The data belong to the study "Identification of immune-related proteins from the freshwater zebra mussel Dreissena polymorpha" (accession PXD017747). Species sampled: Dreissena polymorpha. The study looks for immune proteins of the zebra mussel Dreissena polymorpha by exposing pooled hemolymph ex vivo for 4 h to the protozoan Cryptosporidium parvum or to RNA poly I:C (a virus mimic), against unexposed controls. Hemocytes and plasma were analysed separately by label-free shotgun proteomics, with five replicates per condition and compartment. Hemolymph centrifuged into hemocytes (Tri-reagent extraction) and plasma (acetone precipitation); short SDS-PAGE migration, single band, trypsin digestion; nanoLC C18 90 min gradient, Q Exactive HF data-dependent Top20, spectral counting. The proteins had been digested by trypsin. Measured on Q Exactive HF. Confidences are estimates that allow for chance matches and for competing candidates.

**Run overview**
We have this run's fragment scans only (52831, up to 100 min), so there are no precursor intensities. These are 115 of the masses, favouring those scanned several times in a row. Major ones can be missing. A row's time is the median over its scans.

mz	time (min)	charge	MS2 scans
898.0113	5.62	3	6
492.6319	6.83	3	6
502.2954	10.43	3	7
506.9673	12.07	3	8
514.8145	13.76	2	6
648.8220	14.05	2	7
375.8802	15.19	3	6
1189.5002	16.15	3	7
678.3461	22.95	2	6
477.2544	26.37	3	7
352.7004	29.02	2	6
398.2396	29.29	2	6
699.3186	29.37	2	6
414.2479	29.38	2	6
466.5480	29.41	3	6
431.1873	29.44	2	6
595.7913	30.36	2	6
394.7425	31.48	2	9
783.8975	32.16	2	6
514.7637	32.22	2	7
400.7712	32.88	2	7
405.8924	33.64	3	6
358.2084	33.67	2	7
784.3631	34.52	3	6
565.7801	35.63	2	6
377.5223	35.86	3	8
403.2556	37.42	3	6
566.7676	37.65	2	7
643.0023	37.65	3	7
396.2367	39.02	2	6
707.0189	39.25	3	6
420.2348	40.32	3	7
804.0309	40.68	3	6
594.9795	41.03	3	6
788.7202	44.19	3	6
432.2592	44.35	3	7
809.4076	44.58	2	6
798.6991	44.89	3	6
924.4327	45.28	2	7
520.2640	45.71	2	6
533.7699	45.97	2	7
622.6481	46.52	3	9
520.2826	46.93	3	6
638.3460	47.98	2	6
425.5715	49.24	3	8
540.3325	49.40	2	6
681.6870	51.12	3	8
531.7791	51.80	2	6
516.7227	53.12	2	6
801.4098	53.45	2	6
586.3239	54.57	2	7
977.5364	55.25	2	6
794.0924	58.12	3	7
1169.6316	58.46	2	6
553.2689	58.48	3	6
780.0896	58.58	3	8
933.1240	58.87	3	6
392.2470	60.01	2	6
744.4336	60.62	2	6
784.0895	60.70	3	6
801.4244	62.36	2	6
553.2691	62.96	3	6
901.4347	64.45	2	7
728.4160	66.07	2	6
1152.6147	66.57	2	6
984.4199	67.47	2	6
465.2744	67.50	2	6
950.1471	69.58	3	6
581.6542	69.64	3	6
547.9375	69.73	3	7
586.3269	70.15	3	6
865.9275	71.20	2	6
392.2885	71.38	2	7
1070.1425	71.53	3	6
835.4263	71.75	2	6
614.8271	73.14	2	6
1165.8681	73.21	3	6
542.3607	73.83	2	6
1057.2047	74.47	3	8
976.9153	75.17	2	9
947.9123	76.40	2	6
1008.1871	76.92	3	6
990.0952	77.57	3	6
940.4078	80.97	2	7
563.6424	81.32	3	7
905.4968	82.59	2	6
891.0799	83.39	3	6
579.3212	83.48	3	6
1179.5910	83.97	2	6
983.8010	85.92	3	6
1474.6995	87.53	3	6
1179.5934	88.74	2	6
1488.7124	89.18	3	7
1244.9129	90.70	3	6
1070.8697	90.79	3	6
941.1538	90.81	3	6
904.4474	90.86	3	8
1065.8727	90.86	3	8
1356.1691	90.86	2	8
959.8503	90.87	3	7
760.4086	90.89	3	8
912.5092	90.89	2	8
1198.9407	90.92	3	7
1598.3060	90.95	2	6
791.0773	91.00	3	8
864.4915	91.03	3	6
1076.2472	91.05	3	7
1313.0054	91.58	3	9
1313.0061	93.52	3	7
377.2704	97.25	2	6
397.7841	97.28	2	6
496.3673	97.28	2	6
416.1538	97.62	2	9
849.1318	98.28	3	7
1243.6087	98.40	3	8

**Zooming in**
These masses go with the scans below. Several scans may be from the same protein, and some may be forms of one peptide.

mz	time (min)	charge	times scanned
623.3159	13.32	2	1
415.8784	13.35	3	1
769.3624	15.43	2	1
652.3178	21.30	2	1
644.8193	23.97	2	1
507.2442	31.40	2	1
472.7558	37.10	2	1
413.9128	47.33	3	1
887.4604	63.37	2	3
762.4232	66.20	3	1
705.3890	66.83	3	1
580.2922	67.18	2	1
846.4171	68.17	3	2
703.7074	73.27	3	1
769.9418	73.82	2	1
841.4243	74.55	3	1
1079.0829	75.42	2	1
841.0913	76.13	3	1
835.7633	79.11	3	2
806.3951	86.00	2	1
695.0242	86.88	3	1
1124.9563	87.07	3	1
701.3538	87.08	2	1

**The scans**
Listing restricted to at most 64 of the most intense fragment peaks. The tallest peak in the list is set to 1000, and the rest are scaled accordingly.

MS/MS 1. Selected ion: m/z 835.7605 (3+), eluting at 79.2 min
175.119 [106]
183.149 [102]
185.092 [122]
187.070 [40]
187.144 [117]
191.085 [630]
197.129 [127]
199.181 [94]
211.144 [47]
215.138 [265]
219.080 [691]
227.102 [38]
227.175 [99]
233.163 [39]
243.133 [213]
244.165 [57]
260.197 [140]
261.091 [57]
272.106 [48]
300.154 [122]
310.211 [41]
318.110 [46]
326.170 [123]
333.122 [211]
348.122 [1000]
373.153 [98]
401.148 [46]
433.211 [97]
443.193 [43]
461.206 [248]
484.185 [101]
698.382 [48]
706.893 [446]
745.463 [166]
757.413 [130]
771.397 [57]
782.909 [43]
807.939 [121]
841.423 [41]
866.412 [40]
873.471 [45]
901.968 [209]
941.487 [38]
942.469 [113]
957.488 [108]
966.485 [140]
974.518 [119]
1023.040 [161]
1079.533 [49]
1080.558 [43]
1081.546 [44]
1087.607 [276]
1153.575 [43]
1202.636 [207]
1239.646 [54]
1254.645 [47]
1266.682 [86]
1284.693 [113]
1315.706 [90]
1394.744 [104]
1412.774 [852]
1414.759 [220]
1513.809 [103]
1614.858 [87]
Proposed peptides:
- SMEILEGMTTPLDLNDRESLLK (0.99)
Source protein: T-complex protein 1 subunit delta (DPMN_101754, A0A9D4LKH8)
Assignments: 260.197 y2, 187.144 y3++, 745.463 y6, 974.518 y8, 1087.607 y9, 1202.636 y10, 1315.706 y11, 1412.774 y12, 706.893 y12++, 1513.809 y13, 757.413 y13++, 1614.858 y14, 807.939 y14++, 873.471 y15++, 901.968 y16++, 966.485 y17++, 1023.040 y18++, 219.080 b2, 348.122 b3, 461.206 b4, 957.488 y8-NH3, 1394.744 y12-H2O, 698.382 y12-NH3++, 443.193 b4-H2O, 191.085 a2, 433.211 a4, 183.149 PL-CO internal, 187.070 EG internal, 199.181 IL-CO internal, 211.144 PL internal, 215.138 EI-CO internal, 227.175 IL internal, 243.133 EI internal, 261.091 ME internal, 300.154 LEG internal, 318.110 EGM internal, 326.170 PLD internal

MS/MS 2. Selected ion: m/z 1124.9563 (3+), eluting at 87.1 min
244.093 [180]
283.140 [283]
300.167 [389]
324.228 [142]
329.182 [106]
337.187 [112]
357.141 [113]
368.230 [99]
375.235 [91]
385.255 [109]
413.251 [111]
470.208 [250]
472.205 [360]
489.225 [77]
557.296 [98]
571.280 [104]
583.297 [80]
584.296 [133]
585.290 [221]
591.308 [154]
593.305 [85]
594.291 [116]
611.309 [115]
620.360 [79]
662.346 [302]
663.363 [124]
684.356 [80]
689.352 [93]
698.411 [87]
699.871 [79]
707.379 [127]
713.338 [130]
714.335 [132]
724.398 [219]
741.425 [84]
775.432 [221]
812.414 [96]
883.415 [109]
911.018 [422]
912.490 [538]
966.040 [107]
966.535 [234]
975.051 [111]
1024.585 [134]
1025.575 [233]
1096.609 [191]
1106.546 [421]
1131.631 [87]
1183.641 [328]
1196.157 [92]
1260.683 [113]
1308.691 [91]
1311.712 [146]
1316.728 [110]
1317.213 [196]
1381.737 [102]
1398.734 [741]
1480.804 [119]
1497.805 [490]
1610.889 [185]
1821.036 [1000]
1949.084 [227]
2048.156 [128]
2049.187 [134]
Proposed peptides:
- K[Carbamyl]GAITNILEENVVQPLLVSQSAIHLASETVR (0.85)
Source protein: T-complex protein 1 subunit delta (DPMN_101754, A0A9D4LKH8)
Assignments: 375.235 y3, 591.308 y5, 662.346 y6, 775.432 y7, 912.490 y8, 1025.575 y9, 1096.609 y10, 1183.641 y11, 1311.712 y12, 1398.734 y13, 699.871 y13++, 1497.805 y14, 1610.889 y15, 1821.036 y17, 911.018 y17++, 1949.084 y18, 975.051 y18++, 2048.156 y19, 1024.585 y19++, 1316.728 y24++, 1480.804 y27++, 300.167 b3, 413.251 b4, 741.425 b7, 663.363 b12++, 966.040 y18-H2O++, 283.140 b3-NH3, 611.309 b6-NH3, 724.398 b7-NH3, 966.535 b9-NH3, 1308.691 b12-NH3, 385.255 a4, 244.093 EN internal, 324.228 PLL internal, 329.182 ITN internal, 472.205 EENV internal

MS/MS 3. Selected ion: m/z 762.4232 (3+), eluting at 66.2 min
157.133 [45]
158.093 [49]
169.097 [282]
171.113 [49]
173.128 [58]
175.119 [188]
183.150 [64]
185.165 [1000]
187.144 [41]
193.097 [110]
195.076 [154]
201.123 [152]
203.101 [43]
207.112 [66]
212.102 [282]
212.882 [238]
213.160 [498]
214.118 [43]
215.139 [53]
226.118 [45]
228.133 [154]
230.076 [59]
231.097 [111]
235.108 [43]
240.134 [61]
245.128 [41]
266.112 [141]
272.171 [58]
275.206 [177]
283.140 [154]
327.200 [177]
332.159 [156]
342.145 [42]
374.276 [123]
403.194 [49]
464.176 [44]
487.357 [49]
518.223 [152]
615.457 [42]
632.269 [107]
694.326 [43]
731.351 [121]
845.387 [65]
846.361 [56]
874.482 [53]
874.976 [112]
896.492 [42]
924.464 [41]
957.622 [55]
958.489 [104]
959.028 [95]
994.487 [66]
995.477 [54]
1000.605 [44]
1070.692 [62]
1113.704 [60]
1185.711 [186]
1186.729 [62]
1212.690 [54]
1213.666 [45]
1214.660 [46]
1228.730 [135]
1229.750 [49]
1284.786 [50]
Proposed peptides: unknown

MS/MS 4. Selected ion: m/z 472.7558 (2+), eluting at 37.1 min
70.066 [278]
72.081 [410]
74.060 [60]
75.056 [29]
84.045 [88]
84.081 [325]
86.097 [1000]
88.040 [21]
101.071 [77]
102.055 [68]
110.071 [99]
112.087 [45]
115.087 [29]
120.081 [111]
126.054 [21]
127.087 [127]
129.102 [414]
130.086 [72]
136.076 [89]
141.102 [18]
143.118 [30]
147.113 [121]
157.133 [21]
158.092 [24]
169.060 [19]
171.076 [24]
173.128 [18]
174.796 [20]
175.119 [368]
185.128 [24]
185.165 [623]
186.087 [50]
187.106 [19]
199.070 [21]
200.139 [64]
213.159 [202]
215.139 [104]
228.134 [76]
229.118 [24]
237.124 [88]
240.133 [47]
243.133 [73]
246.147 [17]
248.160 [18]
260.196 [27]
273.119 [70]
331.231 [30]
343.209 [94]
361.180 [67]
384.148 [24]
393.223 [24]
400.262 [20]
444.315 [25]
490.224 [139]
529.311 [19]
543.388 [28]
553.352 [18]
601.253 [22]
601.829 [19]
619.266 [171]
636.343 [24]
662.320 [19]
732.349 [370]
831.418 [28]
Proposed peptides:
- LVLEEADR (0.99)
Source protein: T-complex protein 1 subunit delta (DPMN_101754, A0A9D4LKH8)
Assignments: 175.119 y1, 361.180 y3, 490.224 y4, 619.266 y5, 732.349 y6, 831.418 y7, 213.159 b2, 158.092 y1-NH3, 273.119 y2-NH3, 601.253 y5-H2O, 185.165 a2, 215.139 LE-CO internal, 243.133 LE internal, 72.081 Imm-V, 84.045 Imm-E-H2O, 86.097 Imm-L/I, 88.040 Imm-D, 102.055 Imm-E, 112.087 Imm-R-NH3

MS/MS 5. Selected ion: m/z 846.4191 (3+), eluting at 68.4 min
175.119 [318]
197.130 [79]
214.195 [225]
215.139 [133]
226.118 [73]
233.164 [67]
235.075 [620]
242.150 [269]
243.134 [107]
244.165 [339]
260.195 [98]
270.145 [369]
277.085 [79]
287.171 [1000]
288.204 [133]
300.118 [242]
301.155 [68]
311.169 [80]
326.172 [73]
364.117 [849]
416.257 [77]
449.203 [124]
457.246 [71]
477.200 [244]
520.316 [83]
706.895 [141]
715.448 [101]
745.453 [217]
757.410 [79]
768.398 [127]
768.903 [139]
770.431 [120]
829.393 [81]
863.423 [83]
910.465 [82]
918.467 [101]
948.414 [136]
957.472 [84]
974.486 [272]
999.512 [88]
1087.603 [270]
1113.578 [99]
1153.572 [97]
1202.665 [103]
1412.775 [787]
Compared with scan 1, the neutral mass is about 31.98 Da heavier. The peaks in common include that scan's y2, y6, y9, y12, y12++ and y13++.
Proposed peptides:
- SM[Oxidation]EILEGM[Oxidation]TTPLDLNDRESLLK (0.90)
Source protein: T-complex protein 1 subunit delta (DPMN_101754, A0A9D4LKH8)
Assignments: 260.195 y2, 745.453 y6, 1087.603 y9, 1412.775 y12, 706.895 y12++, 757.410 y13++, 974.486 y17++, 768.398 y20+++, 235.075 b2, 364.117 b3, 477.200 b4, 300.118 b3-CH4SO, 449.203 a4, 326.172 PLD internal

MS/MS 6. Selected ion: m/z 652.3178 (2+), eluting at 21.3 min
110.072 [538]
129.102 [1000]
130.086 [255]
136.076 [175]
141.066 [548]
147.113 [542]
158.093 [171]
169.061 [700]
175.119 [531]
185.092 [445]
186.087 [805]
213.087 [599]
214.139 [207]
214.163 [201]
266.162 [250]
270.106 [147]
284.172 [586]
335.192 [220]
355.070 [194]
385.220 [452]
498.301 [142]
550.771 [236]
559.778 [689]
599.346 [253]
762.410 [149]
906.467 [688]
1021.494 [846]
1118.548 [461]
Proposed peptides:
- ANPDGSYTITHK (0.99)
Source protein: C2 domain-containing protein (DPMN_004836, A0A9D4MSB7)
Assignments: 147.113 y1, 284.172 y2, 385.220 y3, 498.301 y4, 599.346 y5, 762.410 y6, 906.467 y8, 1021.494 y9, 1118.548 y10, 559.778 y10++, 186.087 b2, 129.102 y1-H2O, 130.086 y1-NH3, 266.162 y2-H2O, 550.771 y10-H2O++, 169.061 b2-NH3, 158.093 a2, 185.092 PD-CO internal, 213.087 PD internal, 270.106 PDG internal, 110.072 Imm-H, 136.076 Imm-Y

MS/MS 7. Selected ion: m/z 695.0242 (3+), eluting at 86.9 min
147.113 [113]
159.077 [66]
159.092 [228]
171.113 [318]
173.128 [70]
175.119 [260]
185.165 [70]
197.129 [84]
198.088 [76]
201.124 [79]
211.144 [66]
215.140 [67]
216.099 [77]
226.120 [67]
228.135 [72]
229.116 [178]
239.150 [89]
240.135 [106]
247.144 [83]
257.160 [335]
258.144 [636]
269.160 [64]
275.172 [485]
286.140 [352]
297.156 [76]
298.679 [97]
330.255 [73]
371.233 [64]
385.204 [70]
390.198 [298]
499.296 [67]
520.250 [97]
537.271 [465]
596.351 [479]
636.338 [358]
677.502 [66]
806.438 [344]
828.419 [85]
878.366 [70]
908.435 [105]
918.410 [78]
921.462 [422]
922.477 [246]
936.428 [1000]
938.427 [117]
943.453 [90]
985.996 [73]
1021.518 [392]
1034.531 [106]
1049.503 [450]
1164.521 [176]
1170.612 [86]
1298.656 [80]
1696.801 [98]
Proposed peptides:
- LGGTVEDIELIDGLVFDQK with a sodium ion in place of a proton (+21.982 Da); the site is not settled (0.90)
Source protein: T-complex protein 1 subunit delta (DPMN_101754, A0A9D4LKH8)
Assignments: 147.113 y1, 275.172 y2, 390.198 y3, 537.271 y4, 636.338 y5, 806.438 y7, 921.462 y8, 1034.531 y9, 1298.656 y11, 828.419 y14++, 171.113 b2, 228.135 b3, 936.428 b9, 1049.503 b10, 257.160 y2-H2O, 258.144 y2-NH3, 520.250 y4-NH3, 918.410 b9-H2O, 908.435 a9, 1021.518 a10, 159.077 GT internal, 173.128 TV-CO internal, 198.088 GGT-H2O internal, 201.124 TV internal, 216.099 GGT internal, 229.116 VE internal, 247.144 VF internal, 286.140 IDG internal

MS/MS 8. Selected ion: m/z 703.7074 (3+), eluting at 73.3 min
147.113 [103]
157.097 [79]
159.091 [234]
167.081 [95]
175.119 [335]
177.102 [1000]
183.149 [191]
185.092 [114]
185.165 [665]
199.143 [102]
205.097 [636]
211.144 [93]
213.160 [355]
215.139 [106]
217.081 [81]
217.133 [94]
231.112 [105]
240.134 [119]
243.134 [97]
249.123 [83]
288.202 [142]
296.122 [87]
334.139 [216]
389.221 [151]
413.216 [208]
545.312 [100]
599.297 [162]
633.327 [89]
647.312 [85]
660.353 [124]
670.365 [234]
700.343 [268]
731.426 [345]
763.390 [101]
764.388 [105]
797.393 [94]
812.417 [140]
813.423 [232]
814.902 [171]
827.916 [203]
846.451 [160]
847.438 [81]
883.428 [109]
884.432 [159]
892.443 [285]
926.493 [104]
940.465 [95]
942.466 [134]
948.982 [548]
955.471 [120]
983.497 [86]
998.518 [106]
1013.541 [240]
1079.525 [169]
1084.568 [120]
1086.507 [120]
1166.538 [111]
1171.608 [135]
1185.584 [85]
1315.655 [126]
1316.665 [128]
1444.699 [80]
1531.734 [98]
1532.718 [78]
Proposed peptides:
- LVLEEADRSLHDALC[Carbamidomethyl]VIR (0.99)
Source protein: T-complex protein 1 subunit delta (DPMN_101754, A0A9D4LKH8)
Assignments: 175.119 y1, 288.202 y2, 731.426 y6, 846.451 y7, 983.497 y8, 670.365 y11++, 763.390 y13++, 827.916 y14++, 892.443 y15++, 948.982 y16++, 998.518 y17++, 213.160 b2, 926.493 b8, 883.428 y15-H2O++, 940.465 y16-NH3++, 185.165 a2
Likely co-fragmented peptide: GFEFPSEGSSASLLTWHEK (3+, m/z 703.67): 147.113 y1, 205.097 b2, 334.139 b3, 413.216 y3, 599.297 y4, 700.343 y5, 813.423 y6, 1013.541 y8, 1171.608 y10, 1315.655 y12, 1444.699 y13, 1531.734 y14

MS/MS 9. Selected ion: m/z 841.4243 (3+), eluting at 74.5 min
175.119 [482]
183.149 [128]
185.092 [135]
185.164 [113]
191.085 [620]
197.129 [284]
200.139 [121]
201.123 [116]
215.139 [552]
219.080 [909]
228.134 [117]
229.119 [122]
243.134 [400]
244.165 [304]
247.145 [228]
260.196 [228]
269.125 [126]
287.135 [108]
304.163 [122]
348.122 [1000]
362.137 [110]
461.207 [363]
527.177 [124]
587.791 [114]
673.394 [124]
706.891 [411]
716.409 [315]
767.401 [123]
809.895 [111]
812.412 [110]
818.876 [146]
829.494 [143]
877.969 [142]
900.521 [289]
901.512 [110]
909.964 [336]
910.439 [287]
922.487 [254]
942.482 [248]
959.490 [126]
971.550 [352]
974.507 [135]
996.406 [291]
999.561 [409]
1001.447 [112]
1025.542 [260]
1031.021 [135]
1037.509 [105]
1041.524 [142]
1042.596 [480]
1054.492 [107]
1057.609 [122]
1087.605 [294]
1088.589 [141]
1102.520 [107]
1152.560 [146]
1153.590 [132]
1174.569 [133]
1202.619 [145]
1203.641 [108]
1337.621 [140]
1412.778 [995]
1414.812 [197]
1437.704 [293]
Proposed peptides:
- SMEILEGM[Oxidation]TTPLDLNDRESLLK at M+1 (0.90)
Source protein: T-complex protein 1 subunit delta (DPMN_101754, A0A9D4LKH8)
Assignments: 260.196 y2, 974.507 y8, 1087.605 y9, 1202.619 y10, 1412.778 y12, 706.891 y12++, 909.964 y16++, 1031.021 y18++, 219.080 b2, 348.122 b3, 461.207 b4, 877.969 y16-CH4SO++, 191.085 a2

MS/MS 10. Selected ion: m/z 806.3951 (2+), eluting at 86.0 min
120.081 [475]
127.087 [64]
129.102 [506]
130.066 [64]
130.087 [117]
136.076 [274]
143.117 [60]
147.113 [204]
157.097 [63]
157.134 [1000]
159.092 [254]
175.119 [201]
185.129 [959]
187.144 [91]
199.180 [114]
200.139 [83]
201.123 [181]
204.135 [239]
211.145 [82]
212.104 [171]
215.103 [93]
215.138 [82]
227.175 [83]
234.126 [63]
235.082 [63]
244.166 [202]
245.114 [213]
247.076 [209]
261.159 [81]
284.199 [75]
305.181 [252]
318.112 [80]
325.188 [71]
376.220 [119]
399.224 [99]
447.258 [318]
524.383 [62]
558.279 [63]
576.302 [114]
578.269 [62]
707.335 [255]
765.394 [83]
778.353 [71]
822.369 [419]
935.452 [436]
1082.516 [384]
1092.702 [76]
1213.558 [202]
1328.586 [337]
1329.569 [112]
Proposed peptides:
- ALVDMFLDMEAATGK (0.99)
Source protein: PCI domain-containing protein (DPMN_065823, A0A9D3YX69)
Assignments: 147.113 y1, 204.135 y2, 305.181 y3, 376.220 y4, 447.258 y5, 576.302 y6, 707.335 y7, 822.369 y8, 935.452 y9, 1082.516 y10, 1213.558 y11, 1328.586 y12, 185.129 b2, 284.199 b3, 399.224 b4, 129.102 y1-H2O, 130.087 y1-NH3, 157.134 a2, 215.103 VD internal, 247.076 DM internal, 261.159 FL internal, 120.081 Imm-F

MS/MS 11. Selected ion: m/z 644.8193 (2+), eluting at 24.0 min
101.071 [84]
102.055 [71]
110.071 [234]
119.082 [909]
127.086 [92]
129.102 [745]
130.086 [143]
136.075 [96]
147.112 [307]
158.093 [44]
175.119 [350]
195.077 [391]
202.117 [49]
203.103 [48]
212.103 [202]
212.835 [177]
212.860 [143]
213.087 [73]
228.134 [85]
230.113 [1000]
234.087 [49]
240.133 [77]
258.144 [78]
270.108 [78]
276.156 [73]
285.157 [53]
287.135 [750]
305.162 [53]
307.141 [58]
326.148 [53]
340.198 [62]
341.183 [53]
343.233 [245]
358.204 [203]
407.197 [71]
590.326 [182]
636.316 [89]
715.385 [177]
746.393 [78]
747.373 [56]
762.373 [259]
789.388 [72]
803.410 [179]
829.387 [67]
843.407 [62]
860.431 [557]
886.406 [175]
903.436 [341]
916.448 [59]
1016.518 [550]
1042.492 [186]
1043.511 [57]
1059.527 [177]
Proposed peptides:
- TQGVGGPNK[Carbamyl]MEK (0.35)
Source protein: T-complex protein 1 subunit delta (DPMN_101754, A0A9D4LKH8), if the peptide is right
Assignments: 147.112 y1, 276.156 y2, 407.197 y3, 789.388 y6, 903.436 y8, 1059.527 y10, 230.113 b2, 287.135 b3, 129.102 y1-H2O, 130.086 y1-NH3, 258.144 y2-H2O, 829.387 y7-NH3, 886.406 y8-NH3, 1042.492 y10-NH3, 212.103 b2-H2O, 213.087 b2-NH3, 270.108 b3-NH3, 202.117 a2, 285.157 QGV internal, 326.148 GGPN internal, 101.071 Imm-Q, 102.055 Imm-E

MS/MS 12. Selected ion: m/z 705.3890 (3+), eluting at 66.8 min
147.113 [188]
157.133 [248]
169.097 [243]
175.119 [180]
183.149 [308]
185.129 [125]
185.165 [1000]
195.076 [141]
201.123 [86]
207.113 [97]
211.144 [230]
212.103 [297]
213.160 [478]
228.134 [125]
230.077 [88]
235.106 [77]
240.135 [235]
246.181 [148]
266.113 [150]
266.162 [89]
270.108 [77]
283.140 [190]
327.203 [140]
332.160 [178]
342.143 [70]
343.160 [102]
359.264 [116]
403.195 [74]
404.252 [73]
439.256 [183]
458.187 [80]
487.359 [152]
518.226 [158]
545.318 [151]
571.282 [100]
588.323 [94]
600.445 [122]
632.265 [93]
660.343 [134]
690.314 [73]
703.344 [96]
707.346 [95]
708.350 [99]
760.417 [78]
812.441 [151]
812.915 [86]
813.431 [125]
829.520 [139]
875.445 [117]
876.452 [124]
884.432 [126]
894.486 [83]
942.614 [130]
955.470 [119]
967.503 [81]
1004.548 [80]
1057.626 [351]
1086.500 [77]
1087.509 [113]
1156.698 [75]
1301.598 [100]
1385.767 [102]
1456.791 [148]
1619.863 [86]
Proposed peptides:
- VINPAYADNVDLNDIKIVK (0.99)
Source protein: T-complex protein 1 subunit delta (DPMN_101754, A0A9D4LKH8)
Assignments: 147.113 y1, 246.181 y2, 359.264 y3, 487.359 y4, 600.445 y5, 829.520 y7, 942.614 y8, 1057.626 y9, 1156.698 y10, 1385.767 y12, 1456.791 y13, 1619.863 y14, 894.486 y16++, 213.160 b2, 327.203 b3, 185.165 a2, 283.140 NPA internal, 332.160 PAY internal, 343.160 DLN internal, 403.195 PAYA internal, 458.187 DLND internal, 518.226 PAYAD internal, 632.265 PAYADN internal

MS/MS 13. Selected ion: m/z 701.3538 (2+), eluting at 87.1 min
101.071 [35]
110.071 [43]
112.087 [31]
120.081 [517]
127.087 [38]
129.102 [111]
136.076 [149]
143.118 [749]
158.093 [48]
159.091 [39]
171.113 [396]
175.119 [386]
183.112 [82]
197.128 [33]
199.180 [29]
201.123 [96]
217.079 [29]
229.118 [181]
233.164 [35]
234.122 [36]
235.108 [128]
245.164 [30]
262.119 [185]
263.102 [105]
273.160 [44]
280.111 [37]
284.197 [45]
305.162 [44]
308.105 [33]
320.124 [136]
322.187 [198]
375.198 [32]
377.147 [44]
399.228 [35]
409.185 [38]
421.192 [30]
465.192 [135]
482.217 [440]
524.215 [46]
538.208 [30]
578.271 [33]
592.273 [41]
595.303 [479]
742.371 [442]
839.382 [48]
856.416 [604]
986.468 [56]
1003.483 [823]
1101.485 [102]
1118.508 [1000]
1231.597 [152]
Proposed peptides:
- GLIDFNFLC[Carbamidomethyl]FR (0.99)
Source protein: Uncharacterized protein (DPMN_071150, A0A9D4BPE2)
Assignments: 175.119 y1, 322.187 y2, 482.217 y3, 595.303 y4, 742.371 y5, 856.416 y6, 1003.483 y7, 1118.508 y8, 1231.597 y9, 171.113 b2, 284.197 b3, 399.228 b4, 158.093 y1-NH3, 305.162 y2-NH3, 465.192 y3-NH3, 578.271 y4-NH3, 839.382 y6-NH3, 986.468 y7-NH3, 1101.485 y8-NH3, 143.118 a2, 201.123 ID-CO internal, 229.118 ID internal, 234.122 FN-CO internal, 235.108 DF-CO internal, 262.119 FN internal, 263.102 DF internal, 280.111 C[Carbamidomethyl]F-CO internal, 308.105 C[Carbamidomethyl]F internal, 377.147 DFN internal, 409.185 FNF internal, 421.192 FLC[Carbamidomethyl] internal, 524.215 DFNF internal, 112.087 Imm-R-NH3, 120.081 Imm-F

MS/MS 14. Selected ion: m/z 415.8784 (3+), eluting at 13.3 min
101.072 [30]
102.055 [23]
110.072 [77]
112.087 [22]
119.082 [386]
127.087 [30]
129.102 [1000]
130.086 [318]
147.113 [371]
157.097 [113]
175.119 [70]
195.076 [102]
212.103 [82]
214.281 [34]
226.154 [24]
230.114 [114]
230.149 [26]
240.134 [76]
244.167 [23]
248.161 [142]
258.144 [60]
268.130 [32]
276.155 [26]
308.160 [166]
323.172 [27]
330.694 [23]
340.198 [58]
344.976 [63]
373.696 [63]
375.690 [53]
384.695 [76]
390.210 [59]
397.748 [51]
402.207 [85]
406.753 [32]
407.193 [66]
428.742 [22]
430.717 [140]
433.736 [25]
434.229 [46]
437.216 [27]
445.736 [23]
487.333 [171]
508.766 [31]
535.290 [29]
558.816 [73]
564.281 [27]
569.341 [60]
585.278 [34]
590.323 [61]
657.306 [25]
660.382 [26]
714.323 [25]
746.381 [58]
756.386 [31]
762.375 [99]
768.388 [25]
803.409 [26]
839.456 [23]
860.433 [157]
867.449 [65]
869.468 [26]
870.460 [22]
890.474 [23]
Proposed peptides:
- TQGVGGPNKMEK (0.99)
Source protein: T-complex protein 1 subunit delta (DPMN_101754, A0A9D4LKH8)
Assignments: 147.113 y1, 276.155 y2, 407.193 y3, 535.290 y4, 746.381 y6, 373.696 y6++, 803.409 y7, 402.207 y7++, 860.433 y8, 430.717 y8++, 508.766 y10++, 230.114 b2, 129.102 y1-H2O, 130.086 y1-NH3, 258.144 y2-H2O, 564.281 y11-NH3++, 212.103 b2-H2O, 340.198 PNK internal, 101.072 Imm-Q, 102.055 Imm-E

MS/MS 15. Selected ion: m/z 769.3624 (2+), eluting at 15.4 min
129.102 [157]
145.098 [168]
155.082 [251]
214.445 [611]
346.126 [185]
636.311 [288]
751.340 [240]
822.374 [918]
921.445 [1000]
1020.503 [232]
Proposed peptides:
- ATEDTVVADKNC[Carbamidomethyl]SK (0.90)
Source protein: proteasome endopeptidase complex (DPMN_149697, A0A9D4J2N7)
Assignments: 636.311 y5, 751.340 y6, 822.374 y7, 921.445 y8, 1020.503 y9, 129.102 y1-H2O, 155.082 b2-H2O, 145.098 a2, 346.126 TED internal

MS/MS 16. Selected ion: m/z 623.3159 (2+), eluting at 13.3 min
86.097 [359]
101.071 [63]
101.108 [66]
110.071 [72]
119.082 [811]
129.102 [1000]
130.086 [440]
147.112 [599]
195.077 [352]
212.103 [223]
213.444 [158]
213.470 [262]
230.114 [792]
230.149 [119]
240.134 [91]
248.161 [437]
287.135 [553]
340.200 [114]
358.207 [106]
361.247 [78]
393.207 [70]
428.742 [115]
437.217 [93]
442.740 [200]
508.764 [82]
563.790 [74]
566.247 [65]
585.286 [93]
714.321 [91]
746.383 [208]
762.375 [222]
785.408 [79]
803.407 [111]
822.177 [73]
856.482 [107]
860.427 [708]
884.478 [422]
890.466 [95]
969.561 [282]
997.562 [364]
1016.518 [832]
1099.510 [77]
Same neutral mass as scan 14, at another charge and at about the same time. Shared peaks include scan 14's b2, y1, y6, y7, y8 and y10++.
Proposed peptides:
- TQGVGGPNKMEK (0.99)
Source protein: T-complex protein 1 subunit delta (DPMN_101754, A0A9D4LKH8)
Assignments: 147.112 y1, 746.383 y6, 803.407 y7, 860.427 y8, 1016.518 y10, 508.764 y10++, 230.114 b2, 287.135 b3, 1099.510 b11, 129.102 y1-H2O, 130.086 y1-NH3, 393.207 y7-H2O++, 563.790 y11-H2O++, 212.103 b2-H2O, 340.200 PNK internal, 101.071 Imm-Q, 101.108 Imm-K

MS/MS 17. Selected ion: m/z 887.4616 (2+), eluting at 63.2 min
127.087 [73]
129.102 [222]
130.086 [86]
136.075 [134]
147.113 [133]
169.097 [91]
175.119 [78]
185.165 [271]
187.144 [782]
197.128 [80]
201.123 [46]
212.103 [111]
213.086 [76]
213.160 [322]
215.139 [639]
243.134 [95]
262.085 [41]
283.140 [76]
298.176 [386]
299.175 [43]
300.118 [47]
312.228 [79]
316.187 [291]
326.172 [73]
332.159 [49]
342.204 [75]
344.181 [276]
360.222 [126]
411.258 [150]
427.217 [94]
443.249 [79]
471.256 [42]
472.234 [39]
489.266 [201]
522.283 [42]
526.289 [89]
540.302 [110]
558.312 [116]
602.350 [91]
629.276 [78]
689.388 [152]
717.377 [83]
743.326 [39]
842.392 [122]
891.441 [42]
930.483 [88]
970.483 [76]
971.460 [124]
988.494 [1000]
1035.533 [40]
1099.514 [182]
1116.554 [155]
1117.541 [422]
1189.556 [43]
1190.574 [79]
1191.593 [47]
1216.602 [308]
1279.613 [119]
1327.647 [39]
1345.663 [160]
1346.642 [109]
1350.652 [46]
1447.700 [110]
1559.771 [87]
Relative to scan 12, this peptide measures about 340.24 Da lighter. Shared peaks include that scan's b2 and y1. Shifted by that mass: that scan's y9 to 717.377 (y6 here), y13 to 1116.554 (y10 here), y14 to 1279.613 (y11 here).
Proposed peptides:
- VINPAYADNVDLNDIK (0.90)
Source protein: T-complex protein 1 subunit delta (DPMN_101754, A0A9D4LKH8)
Assignments: 147.113 y1, 489.266 y4, 602.350 y5, 717.377 y6, 930.483 y8, 1116.554 y10, 1279.613 y11, 1350.652 y12, 1447.700 y13, 213.160 b2, 129.102 y1-H2O, 130.086 y1-NH3, 471.256 y4-H2O, 472.234 y4-NH3, 185.165 a2, 283.140 NPA internal, 332.159 PAY internal, 136.075 Imm-Y

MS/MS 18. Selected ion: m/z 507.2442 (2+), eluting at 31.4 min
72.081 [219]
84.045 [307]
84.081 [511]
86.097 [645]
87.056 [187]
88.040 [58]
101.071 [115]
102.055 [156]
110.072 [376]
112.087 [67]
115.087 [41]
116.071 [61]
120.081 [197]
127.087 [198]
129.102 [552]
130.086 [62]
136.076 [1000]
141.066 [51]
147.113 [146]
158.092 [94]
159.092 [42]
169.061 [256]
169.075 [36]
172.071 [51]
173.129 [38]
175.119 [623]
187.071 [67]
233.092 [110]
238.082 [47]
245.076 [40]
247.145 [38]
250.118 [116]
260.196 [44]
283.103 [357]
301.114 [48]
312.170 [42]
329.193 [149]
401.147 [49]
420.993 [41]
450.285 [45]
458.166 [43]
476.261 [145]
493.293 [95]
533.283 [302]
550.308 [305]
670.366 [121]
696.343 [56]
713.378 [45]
Proposed peptides:
- EGNYGFK[Carbamyl]R (0.90)
Source protein: proteasome endopeptidase complex (DPMN_149697, A0A9D4J2N7)
Assignments: 175.119 y1, 493.293 y3, 550.308 y4, 713.378 y5, 187.071 b2, 301.114 b3, 158.092 y1-NH3, 329.193 y2-NH3, 476.261 y3-NH3, 533.283 y4-NH3, 696.343 y5-NH3, 169.061 b2-H2O, 283.103 b3-H2O, 102.055 a1, 172.071 GN internal, 84.045 Imm-E-H2O, 87.056 Imm-N, 112.087 Imm-R-NH3, 120.081 Imm-F, 136.076 Imm-Y

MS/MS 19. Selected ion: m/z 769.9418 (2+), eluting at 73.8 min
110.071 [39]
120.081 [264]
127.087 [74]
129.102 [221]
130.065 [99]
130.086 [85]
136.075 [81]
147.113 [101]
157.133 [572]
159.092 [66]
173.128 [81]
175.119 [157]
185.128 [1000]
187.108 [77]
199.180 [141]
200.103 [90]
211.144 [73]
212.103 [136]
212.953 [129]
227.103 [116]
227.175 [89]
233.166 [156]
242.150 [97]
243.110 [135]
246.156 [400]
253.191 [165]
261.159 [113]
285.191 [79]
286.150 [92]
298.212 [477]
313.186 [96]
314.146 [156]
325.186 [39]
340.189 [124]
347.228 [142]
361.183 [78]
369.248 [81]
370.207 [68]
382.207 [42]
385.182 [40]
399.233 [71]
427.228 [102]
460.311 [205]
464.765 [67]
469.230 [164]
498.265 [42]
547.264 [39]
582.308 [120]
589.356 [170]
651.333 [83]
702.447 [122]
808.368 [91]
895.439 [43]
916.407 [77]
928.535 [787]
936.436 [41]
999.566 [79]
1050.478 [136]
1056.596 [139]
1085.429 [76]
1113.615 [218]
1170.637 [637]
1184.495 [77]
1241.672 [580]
Proposed peptides:
- ALIAGGGAPEIELSLK (0.99)
Source protein: T-complex protein 1 subunit delta (DPMN_101754, A0A9D4LKH8)
Assignments: 147.113 y1, 347.228 y3, 460.311 y4, 589.356 y5, 702.447 y6, 928.535 y8, 464.765 y8++, 999.566 y9, 1056.596 y10, 1113.615 y11, 1170.637 y12, 1241.672 y13, 185.128 b2, 298.212 b3, 369.248 b4, 129.102 y1-H2O, 130.086 y1-NH3, 157.133 a2, 199.180 LI-CO internal, 227.103 PE internal, 227.175 LI internal, 242.150 IAG internal, 243.110 AGGG internal, 340.189 PEI internal, 469.230 PEIE internal

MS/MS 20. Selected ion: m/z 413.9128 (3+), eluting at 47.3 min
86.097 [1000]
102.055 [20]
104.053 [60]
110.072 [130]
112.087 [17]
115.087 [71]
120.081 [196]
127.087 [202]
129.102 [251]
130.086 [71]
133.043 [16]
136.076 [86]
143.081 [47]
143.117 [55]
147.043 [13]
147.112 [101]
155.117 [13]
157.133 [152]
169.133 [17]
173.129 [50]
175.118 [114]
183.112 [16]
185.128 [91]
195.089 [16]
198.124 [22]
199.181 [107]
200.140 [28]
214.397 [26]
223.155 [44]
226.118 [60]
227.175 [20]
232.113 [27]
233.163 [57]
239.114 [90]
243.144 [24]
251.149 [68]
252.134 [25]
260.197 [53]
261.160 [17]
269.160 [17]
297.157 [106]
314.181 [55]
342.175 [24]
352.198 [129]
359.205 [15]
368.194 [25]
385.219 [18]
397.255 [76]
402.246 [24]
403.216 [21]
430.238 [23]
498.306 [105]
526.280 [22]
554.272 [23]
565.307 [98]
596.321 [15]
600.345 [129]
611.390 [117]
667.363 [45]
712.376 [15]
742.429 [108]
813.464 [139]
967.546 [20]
Proposed peptides: no peptide assigned

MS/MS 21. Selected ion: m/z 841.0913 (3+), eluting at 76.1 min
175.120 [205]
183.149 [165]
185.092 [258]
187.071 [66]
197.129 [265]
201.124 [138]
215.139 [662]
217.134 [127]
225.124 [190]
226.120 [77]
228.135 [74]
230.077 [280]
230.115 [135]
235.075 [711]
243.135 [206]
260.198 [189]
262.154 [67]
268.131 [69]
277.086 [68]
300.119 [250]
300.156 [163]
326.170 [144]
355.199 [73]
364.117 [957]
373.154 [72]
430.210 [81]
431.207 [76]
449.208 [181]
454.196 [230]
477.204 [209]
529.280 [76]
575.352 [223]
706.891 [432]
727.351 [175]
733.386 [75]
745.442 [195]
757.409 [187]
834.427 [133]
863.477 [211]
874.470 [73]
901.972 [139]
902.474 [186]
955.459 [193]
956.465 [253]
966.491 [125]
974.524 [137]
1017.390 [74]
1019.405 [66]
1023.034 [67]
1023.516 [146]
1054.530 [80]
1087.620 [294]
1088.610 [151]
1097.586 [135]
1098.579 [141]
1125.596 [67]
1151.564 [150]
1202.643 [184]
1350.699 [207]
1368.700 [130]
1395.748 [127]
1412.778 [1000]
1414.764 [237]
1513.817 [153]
Compared with scan 5, the neutral mass is about 15.98 Da lighter. Shared peaks include scan 5's b2, b3, b4, y2, y9, y12, y12++ and y13++. Moved by the same mass, divided by the ion's charge: scan 5's y17++ to 966.491.
Proposed peptides:
- SM[Oxidation]EILEGMTTPLDLNDRESLLK (0.99)
Source protein: T-complex protein 1 subunit delta (DPMN_101754, A0A9D4LKH8)
Assignments: 260.198 y2, 974.524 y8, 1087.620 y9, 1202.643 y10, 1412.778 y12, 706.891 y12++, 1513.817 y13, 757.409 y13++, 901.972 y16++, 966.491 y17++, 1023.034 y18++, 235.075 b2, 364.117 b3, 477.204 b4, 1395.748 y12-NH3, 300.119 b3-CH4SO, 449.208 a4, 187.071 EG internal, 201.124 SL internal, 215.139 EI-CO internal, 225.124 EI-H2O internal, 228.135 LN internal, 230.077 ND internal, 243.135 EI internal, 277.086 M[Oxidation]E internal, 300.156 LEG internal, 326.170 PLD internal, 902.474 y16++ isotope

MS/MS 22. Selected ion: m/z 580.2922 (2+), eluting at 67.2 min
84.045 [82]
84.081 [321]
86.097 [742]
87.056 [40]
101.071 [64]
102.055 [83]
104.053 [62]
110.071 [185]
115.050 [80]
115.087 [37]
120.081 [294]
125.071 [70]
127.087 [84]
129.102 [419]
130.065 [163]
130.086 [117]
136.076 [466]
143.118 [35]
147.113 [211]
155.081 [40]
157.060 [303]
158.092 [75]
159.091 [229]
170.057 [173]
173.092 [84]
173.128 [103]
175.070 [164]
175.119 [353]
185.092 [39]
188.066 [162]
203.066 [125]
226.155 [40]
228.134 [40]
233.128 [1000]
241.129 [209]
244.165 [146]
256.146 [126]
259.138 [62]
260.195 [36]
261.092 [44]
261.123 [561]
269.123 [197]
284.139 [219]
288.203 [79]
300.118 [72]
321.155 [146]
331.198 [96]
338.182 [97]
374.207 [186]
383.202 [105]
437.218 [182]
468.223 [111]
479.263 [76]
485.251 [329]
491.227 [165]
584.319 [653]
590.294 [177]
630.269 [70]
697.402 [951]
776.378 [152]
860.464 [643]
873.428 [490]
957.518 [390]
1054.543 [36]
Proposed peptides:
- SDPYLVFYR (0.99)
Source protein: C2 domain-containing protein (DPMN_004836, A0A9D4MSB7)
Assignments: 175.119 y1, 338.182 y2, 485.251 y3, 584.319 y4, 697.402 y5, 860.464 y6, 957.518 y7, 479.263 y7++, 203.066 b2, 300.118 b3, 158.092 y1-NH3, 321.155 y2-NH3, 468.223 y3-NH3, 1054.543 y8-H2O, 175.070 a2, 233.128 PY-CO internal, 261.123 PY internal, 374.207 PYL internal, 86.097 Imm-L/I, 120.081 Imm-F, 136.076 Imm-Y

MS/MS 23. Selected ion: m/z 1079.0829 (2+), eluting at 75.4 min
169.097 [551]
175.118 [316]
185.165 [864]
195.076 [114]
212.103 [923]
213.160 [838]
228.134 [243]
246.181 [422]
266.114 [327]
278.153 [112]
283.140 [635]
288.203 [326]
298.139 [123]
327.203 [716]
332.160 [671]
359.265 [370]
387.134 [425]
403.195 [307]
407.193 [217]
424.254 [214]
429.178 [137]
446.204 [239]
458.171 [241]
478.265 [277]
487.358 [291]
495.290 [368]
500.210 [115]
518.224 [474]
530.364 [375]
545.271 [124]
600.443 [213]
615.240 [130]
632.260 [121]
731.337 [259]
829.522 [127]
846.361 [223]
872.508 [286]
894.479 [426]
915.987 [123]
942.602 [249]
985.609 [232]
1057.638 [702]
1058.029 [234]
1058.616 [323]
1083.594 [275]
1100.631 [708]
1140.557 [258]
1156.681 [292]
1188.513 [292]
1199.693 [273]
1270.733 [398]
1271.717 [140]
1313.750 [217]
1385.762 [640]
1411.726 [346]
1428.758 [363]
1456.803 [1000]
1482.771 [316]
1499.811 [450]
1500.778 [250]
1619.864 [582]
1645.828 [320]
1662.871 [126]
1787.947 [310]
Against scan 12, the neutral mass is about 43.01 Da heavier. The peaks in common include scan 12's b2, b3, y2 and y3. Shifted by that mass: that scan's y4 to 530.364, y7 to 872.508, y8 to 985.609, y9 to 1100.631, y10 to 1199.693.
Proposed peptides:
- VINPAYADNVDLNDIK[Carbamyl]IVK (0.75)
Source protein: T-complex protein 1 subunit delta (DPMN_101754, A0A9D4LKH8), if the peptide is right
Assignments: 246.181 y2, 359.265 y3, 530.364 y4, 872.508 y7, 985.609 y8, 1100.631 y9, 1199.693 y10, 1313.750 y11, 1428.758 y12, 1499.811 y13, 1662.871 y14, 915.987 y16++, 213.160 b2, 327.203 b3, 424.254 b4, 495.290 b5, 1083.594 y9-NH3, 1411.726 y12-NH3, 1482.771 y13-NH3, 1645.828 y14-NH3, 478.265 b5-NH3, 185.165 a2, 283.140 NPA internal, 332.160 PAY internal, 403.195 PAYA internal, 446.204 NPAY internal, 518.224 PAYAD internal

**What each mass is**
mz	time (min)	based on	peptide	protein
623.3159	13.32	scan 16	TQGVGGPNKMEK	T-complex protein 1 subunit delta (A0A9D4LKH8)
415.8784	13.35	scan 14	TQGVGGPNKMEK	T-complex protein 1 subunit delta (A0A9D4LKH8)
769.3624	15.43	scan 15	ATEDTVVADKNC[Carbamidomethyl]SK	proteasome endopeptidase complex (A0A9D4J2N7)
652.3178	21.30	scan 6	ANPDGSYTITHK	C2 domain-containing protein (A0A9D4MSB7)
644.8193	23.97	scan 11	TQGVGGPNK[Carbamyl]MEK (only a guess)	T-complex protein 1 subunit delta (A0A9D4LKH8), if the peptide is right
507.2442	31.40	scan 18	EGNYGFK[Carbamyl]R	proteasome endopeptidase complex (A0A9D4J2N7)
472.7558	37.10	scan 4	LVLEEADR	T-complex protein 1 subunit delta (A0A9D4LKH8)
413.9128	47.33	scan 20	no label	-
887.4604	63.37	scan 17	VINPAYADNVDLNDIK	T-complex protein 1 subunit delta (A0A9D4LKH8)
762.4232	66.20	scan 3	no label	-
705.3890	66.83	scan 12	VINPAYADNVDLNDIKIVK	T-complex protein 1 subunit delta (A0A9D4LKH8)
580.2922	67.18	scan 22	SDPYLVFYR	C2 domain-containing protein (A0A9D4MSB7)
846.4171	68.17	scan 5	SM[Oxidation]EILEGM[Oxidation]TTPLDLNDRESLLK	T-complex protein 1 subunit delta (A0A9D4LKH8)
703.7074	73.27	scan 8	LVLEEADRSLHDALC[Carbamidomethyl]VIR	T-complex protein 1 subunit delta (A0A9D4LKH8)
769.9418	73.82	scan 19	ALIAGGGAPEIELSLK	T-complex protein 1 subunit delta (A0A9D4LKH8)
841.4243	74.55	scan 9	SMEILEGM[Oxidation]TTPLDLNDRESLLK at M+1	T-complex protein 1 subunit delta (A0A9D4LKH8)
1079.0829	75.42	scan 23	VINPAYADNVDLNDIK[Carbamyl]IVK (uncertain)	T-complex protein 1 subunit delta (A0A9D4LKH8), if the peptide is right
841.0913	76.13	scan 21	SM[Oxidation]EILEGMTTPLDLNDRESLLK	T-complex protein 1 subunit delta (A0A9D4LKH8)
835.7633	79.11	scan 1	SMEILEGMTTPLDLNDRESLLK	T-complex protein 1 subunit delta (A0A9D4LKH8)
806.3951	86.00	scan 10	ALVDMFLDMEAATGK	PCI domain-containing protein (A0A9D3YX69)
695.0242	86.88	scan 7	LGGTVEDIELIDGLVFDQK with a sodium ion in place of a proton (+21.982 Da) (unlocalised)	T-complex protein 1 subunit delta (A0A9D4LKH8)
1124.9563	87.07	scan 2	K[Carbamyl]GAITNILEENVVQPLLVSQSAIHLASETVR	T-complex protein 1 subunit delta (A0A9D4LKH8)
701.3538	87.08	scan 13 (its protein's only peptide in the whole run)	GLIDFNFLC[Carbamidomethyl]FR	Uncharacterized protein (A0A9D4BPE2) (rests on one peptide)

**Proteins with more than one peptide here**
- Scans 1, 2, 4, 5, 7, 8, 9, 12, 14, 16, 17, 19 and 21: 9 peptides of T-complex protein 1 subunit delta (DPMN_101754, A0A9D4LKH8). These scans cover residues 240-261, 290-308, 310-340, 492-509, 516-531 and 593-623 of its 635 residues. Scans 11 and 23 may belong here too.
- Scans 6 and 22: 2 peptides of C2 domain-containing protein (DPMN_004836, A0A9D4MSB7). These scans cover residues 143-163 of its 492 residues.
- Scans 15 and 18: 2 peptides of proteasome endopeptidase complex (DPMN_149697, A0A9D4J2N7). These scans cover residues 11-24 and 190-197 of its 231 residues.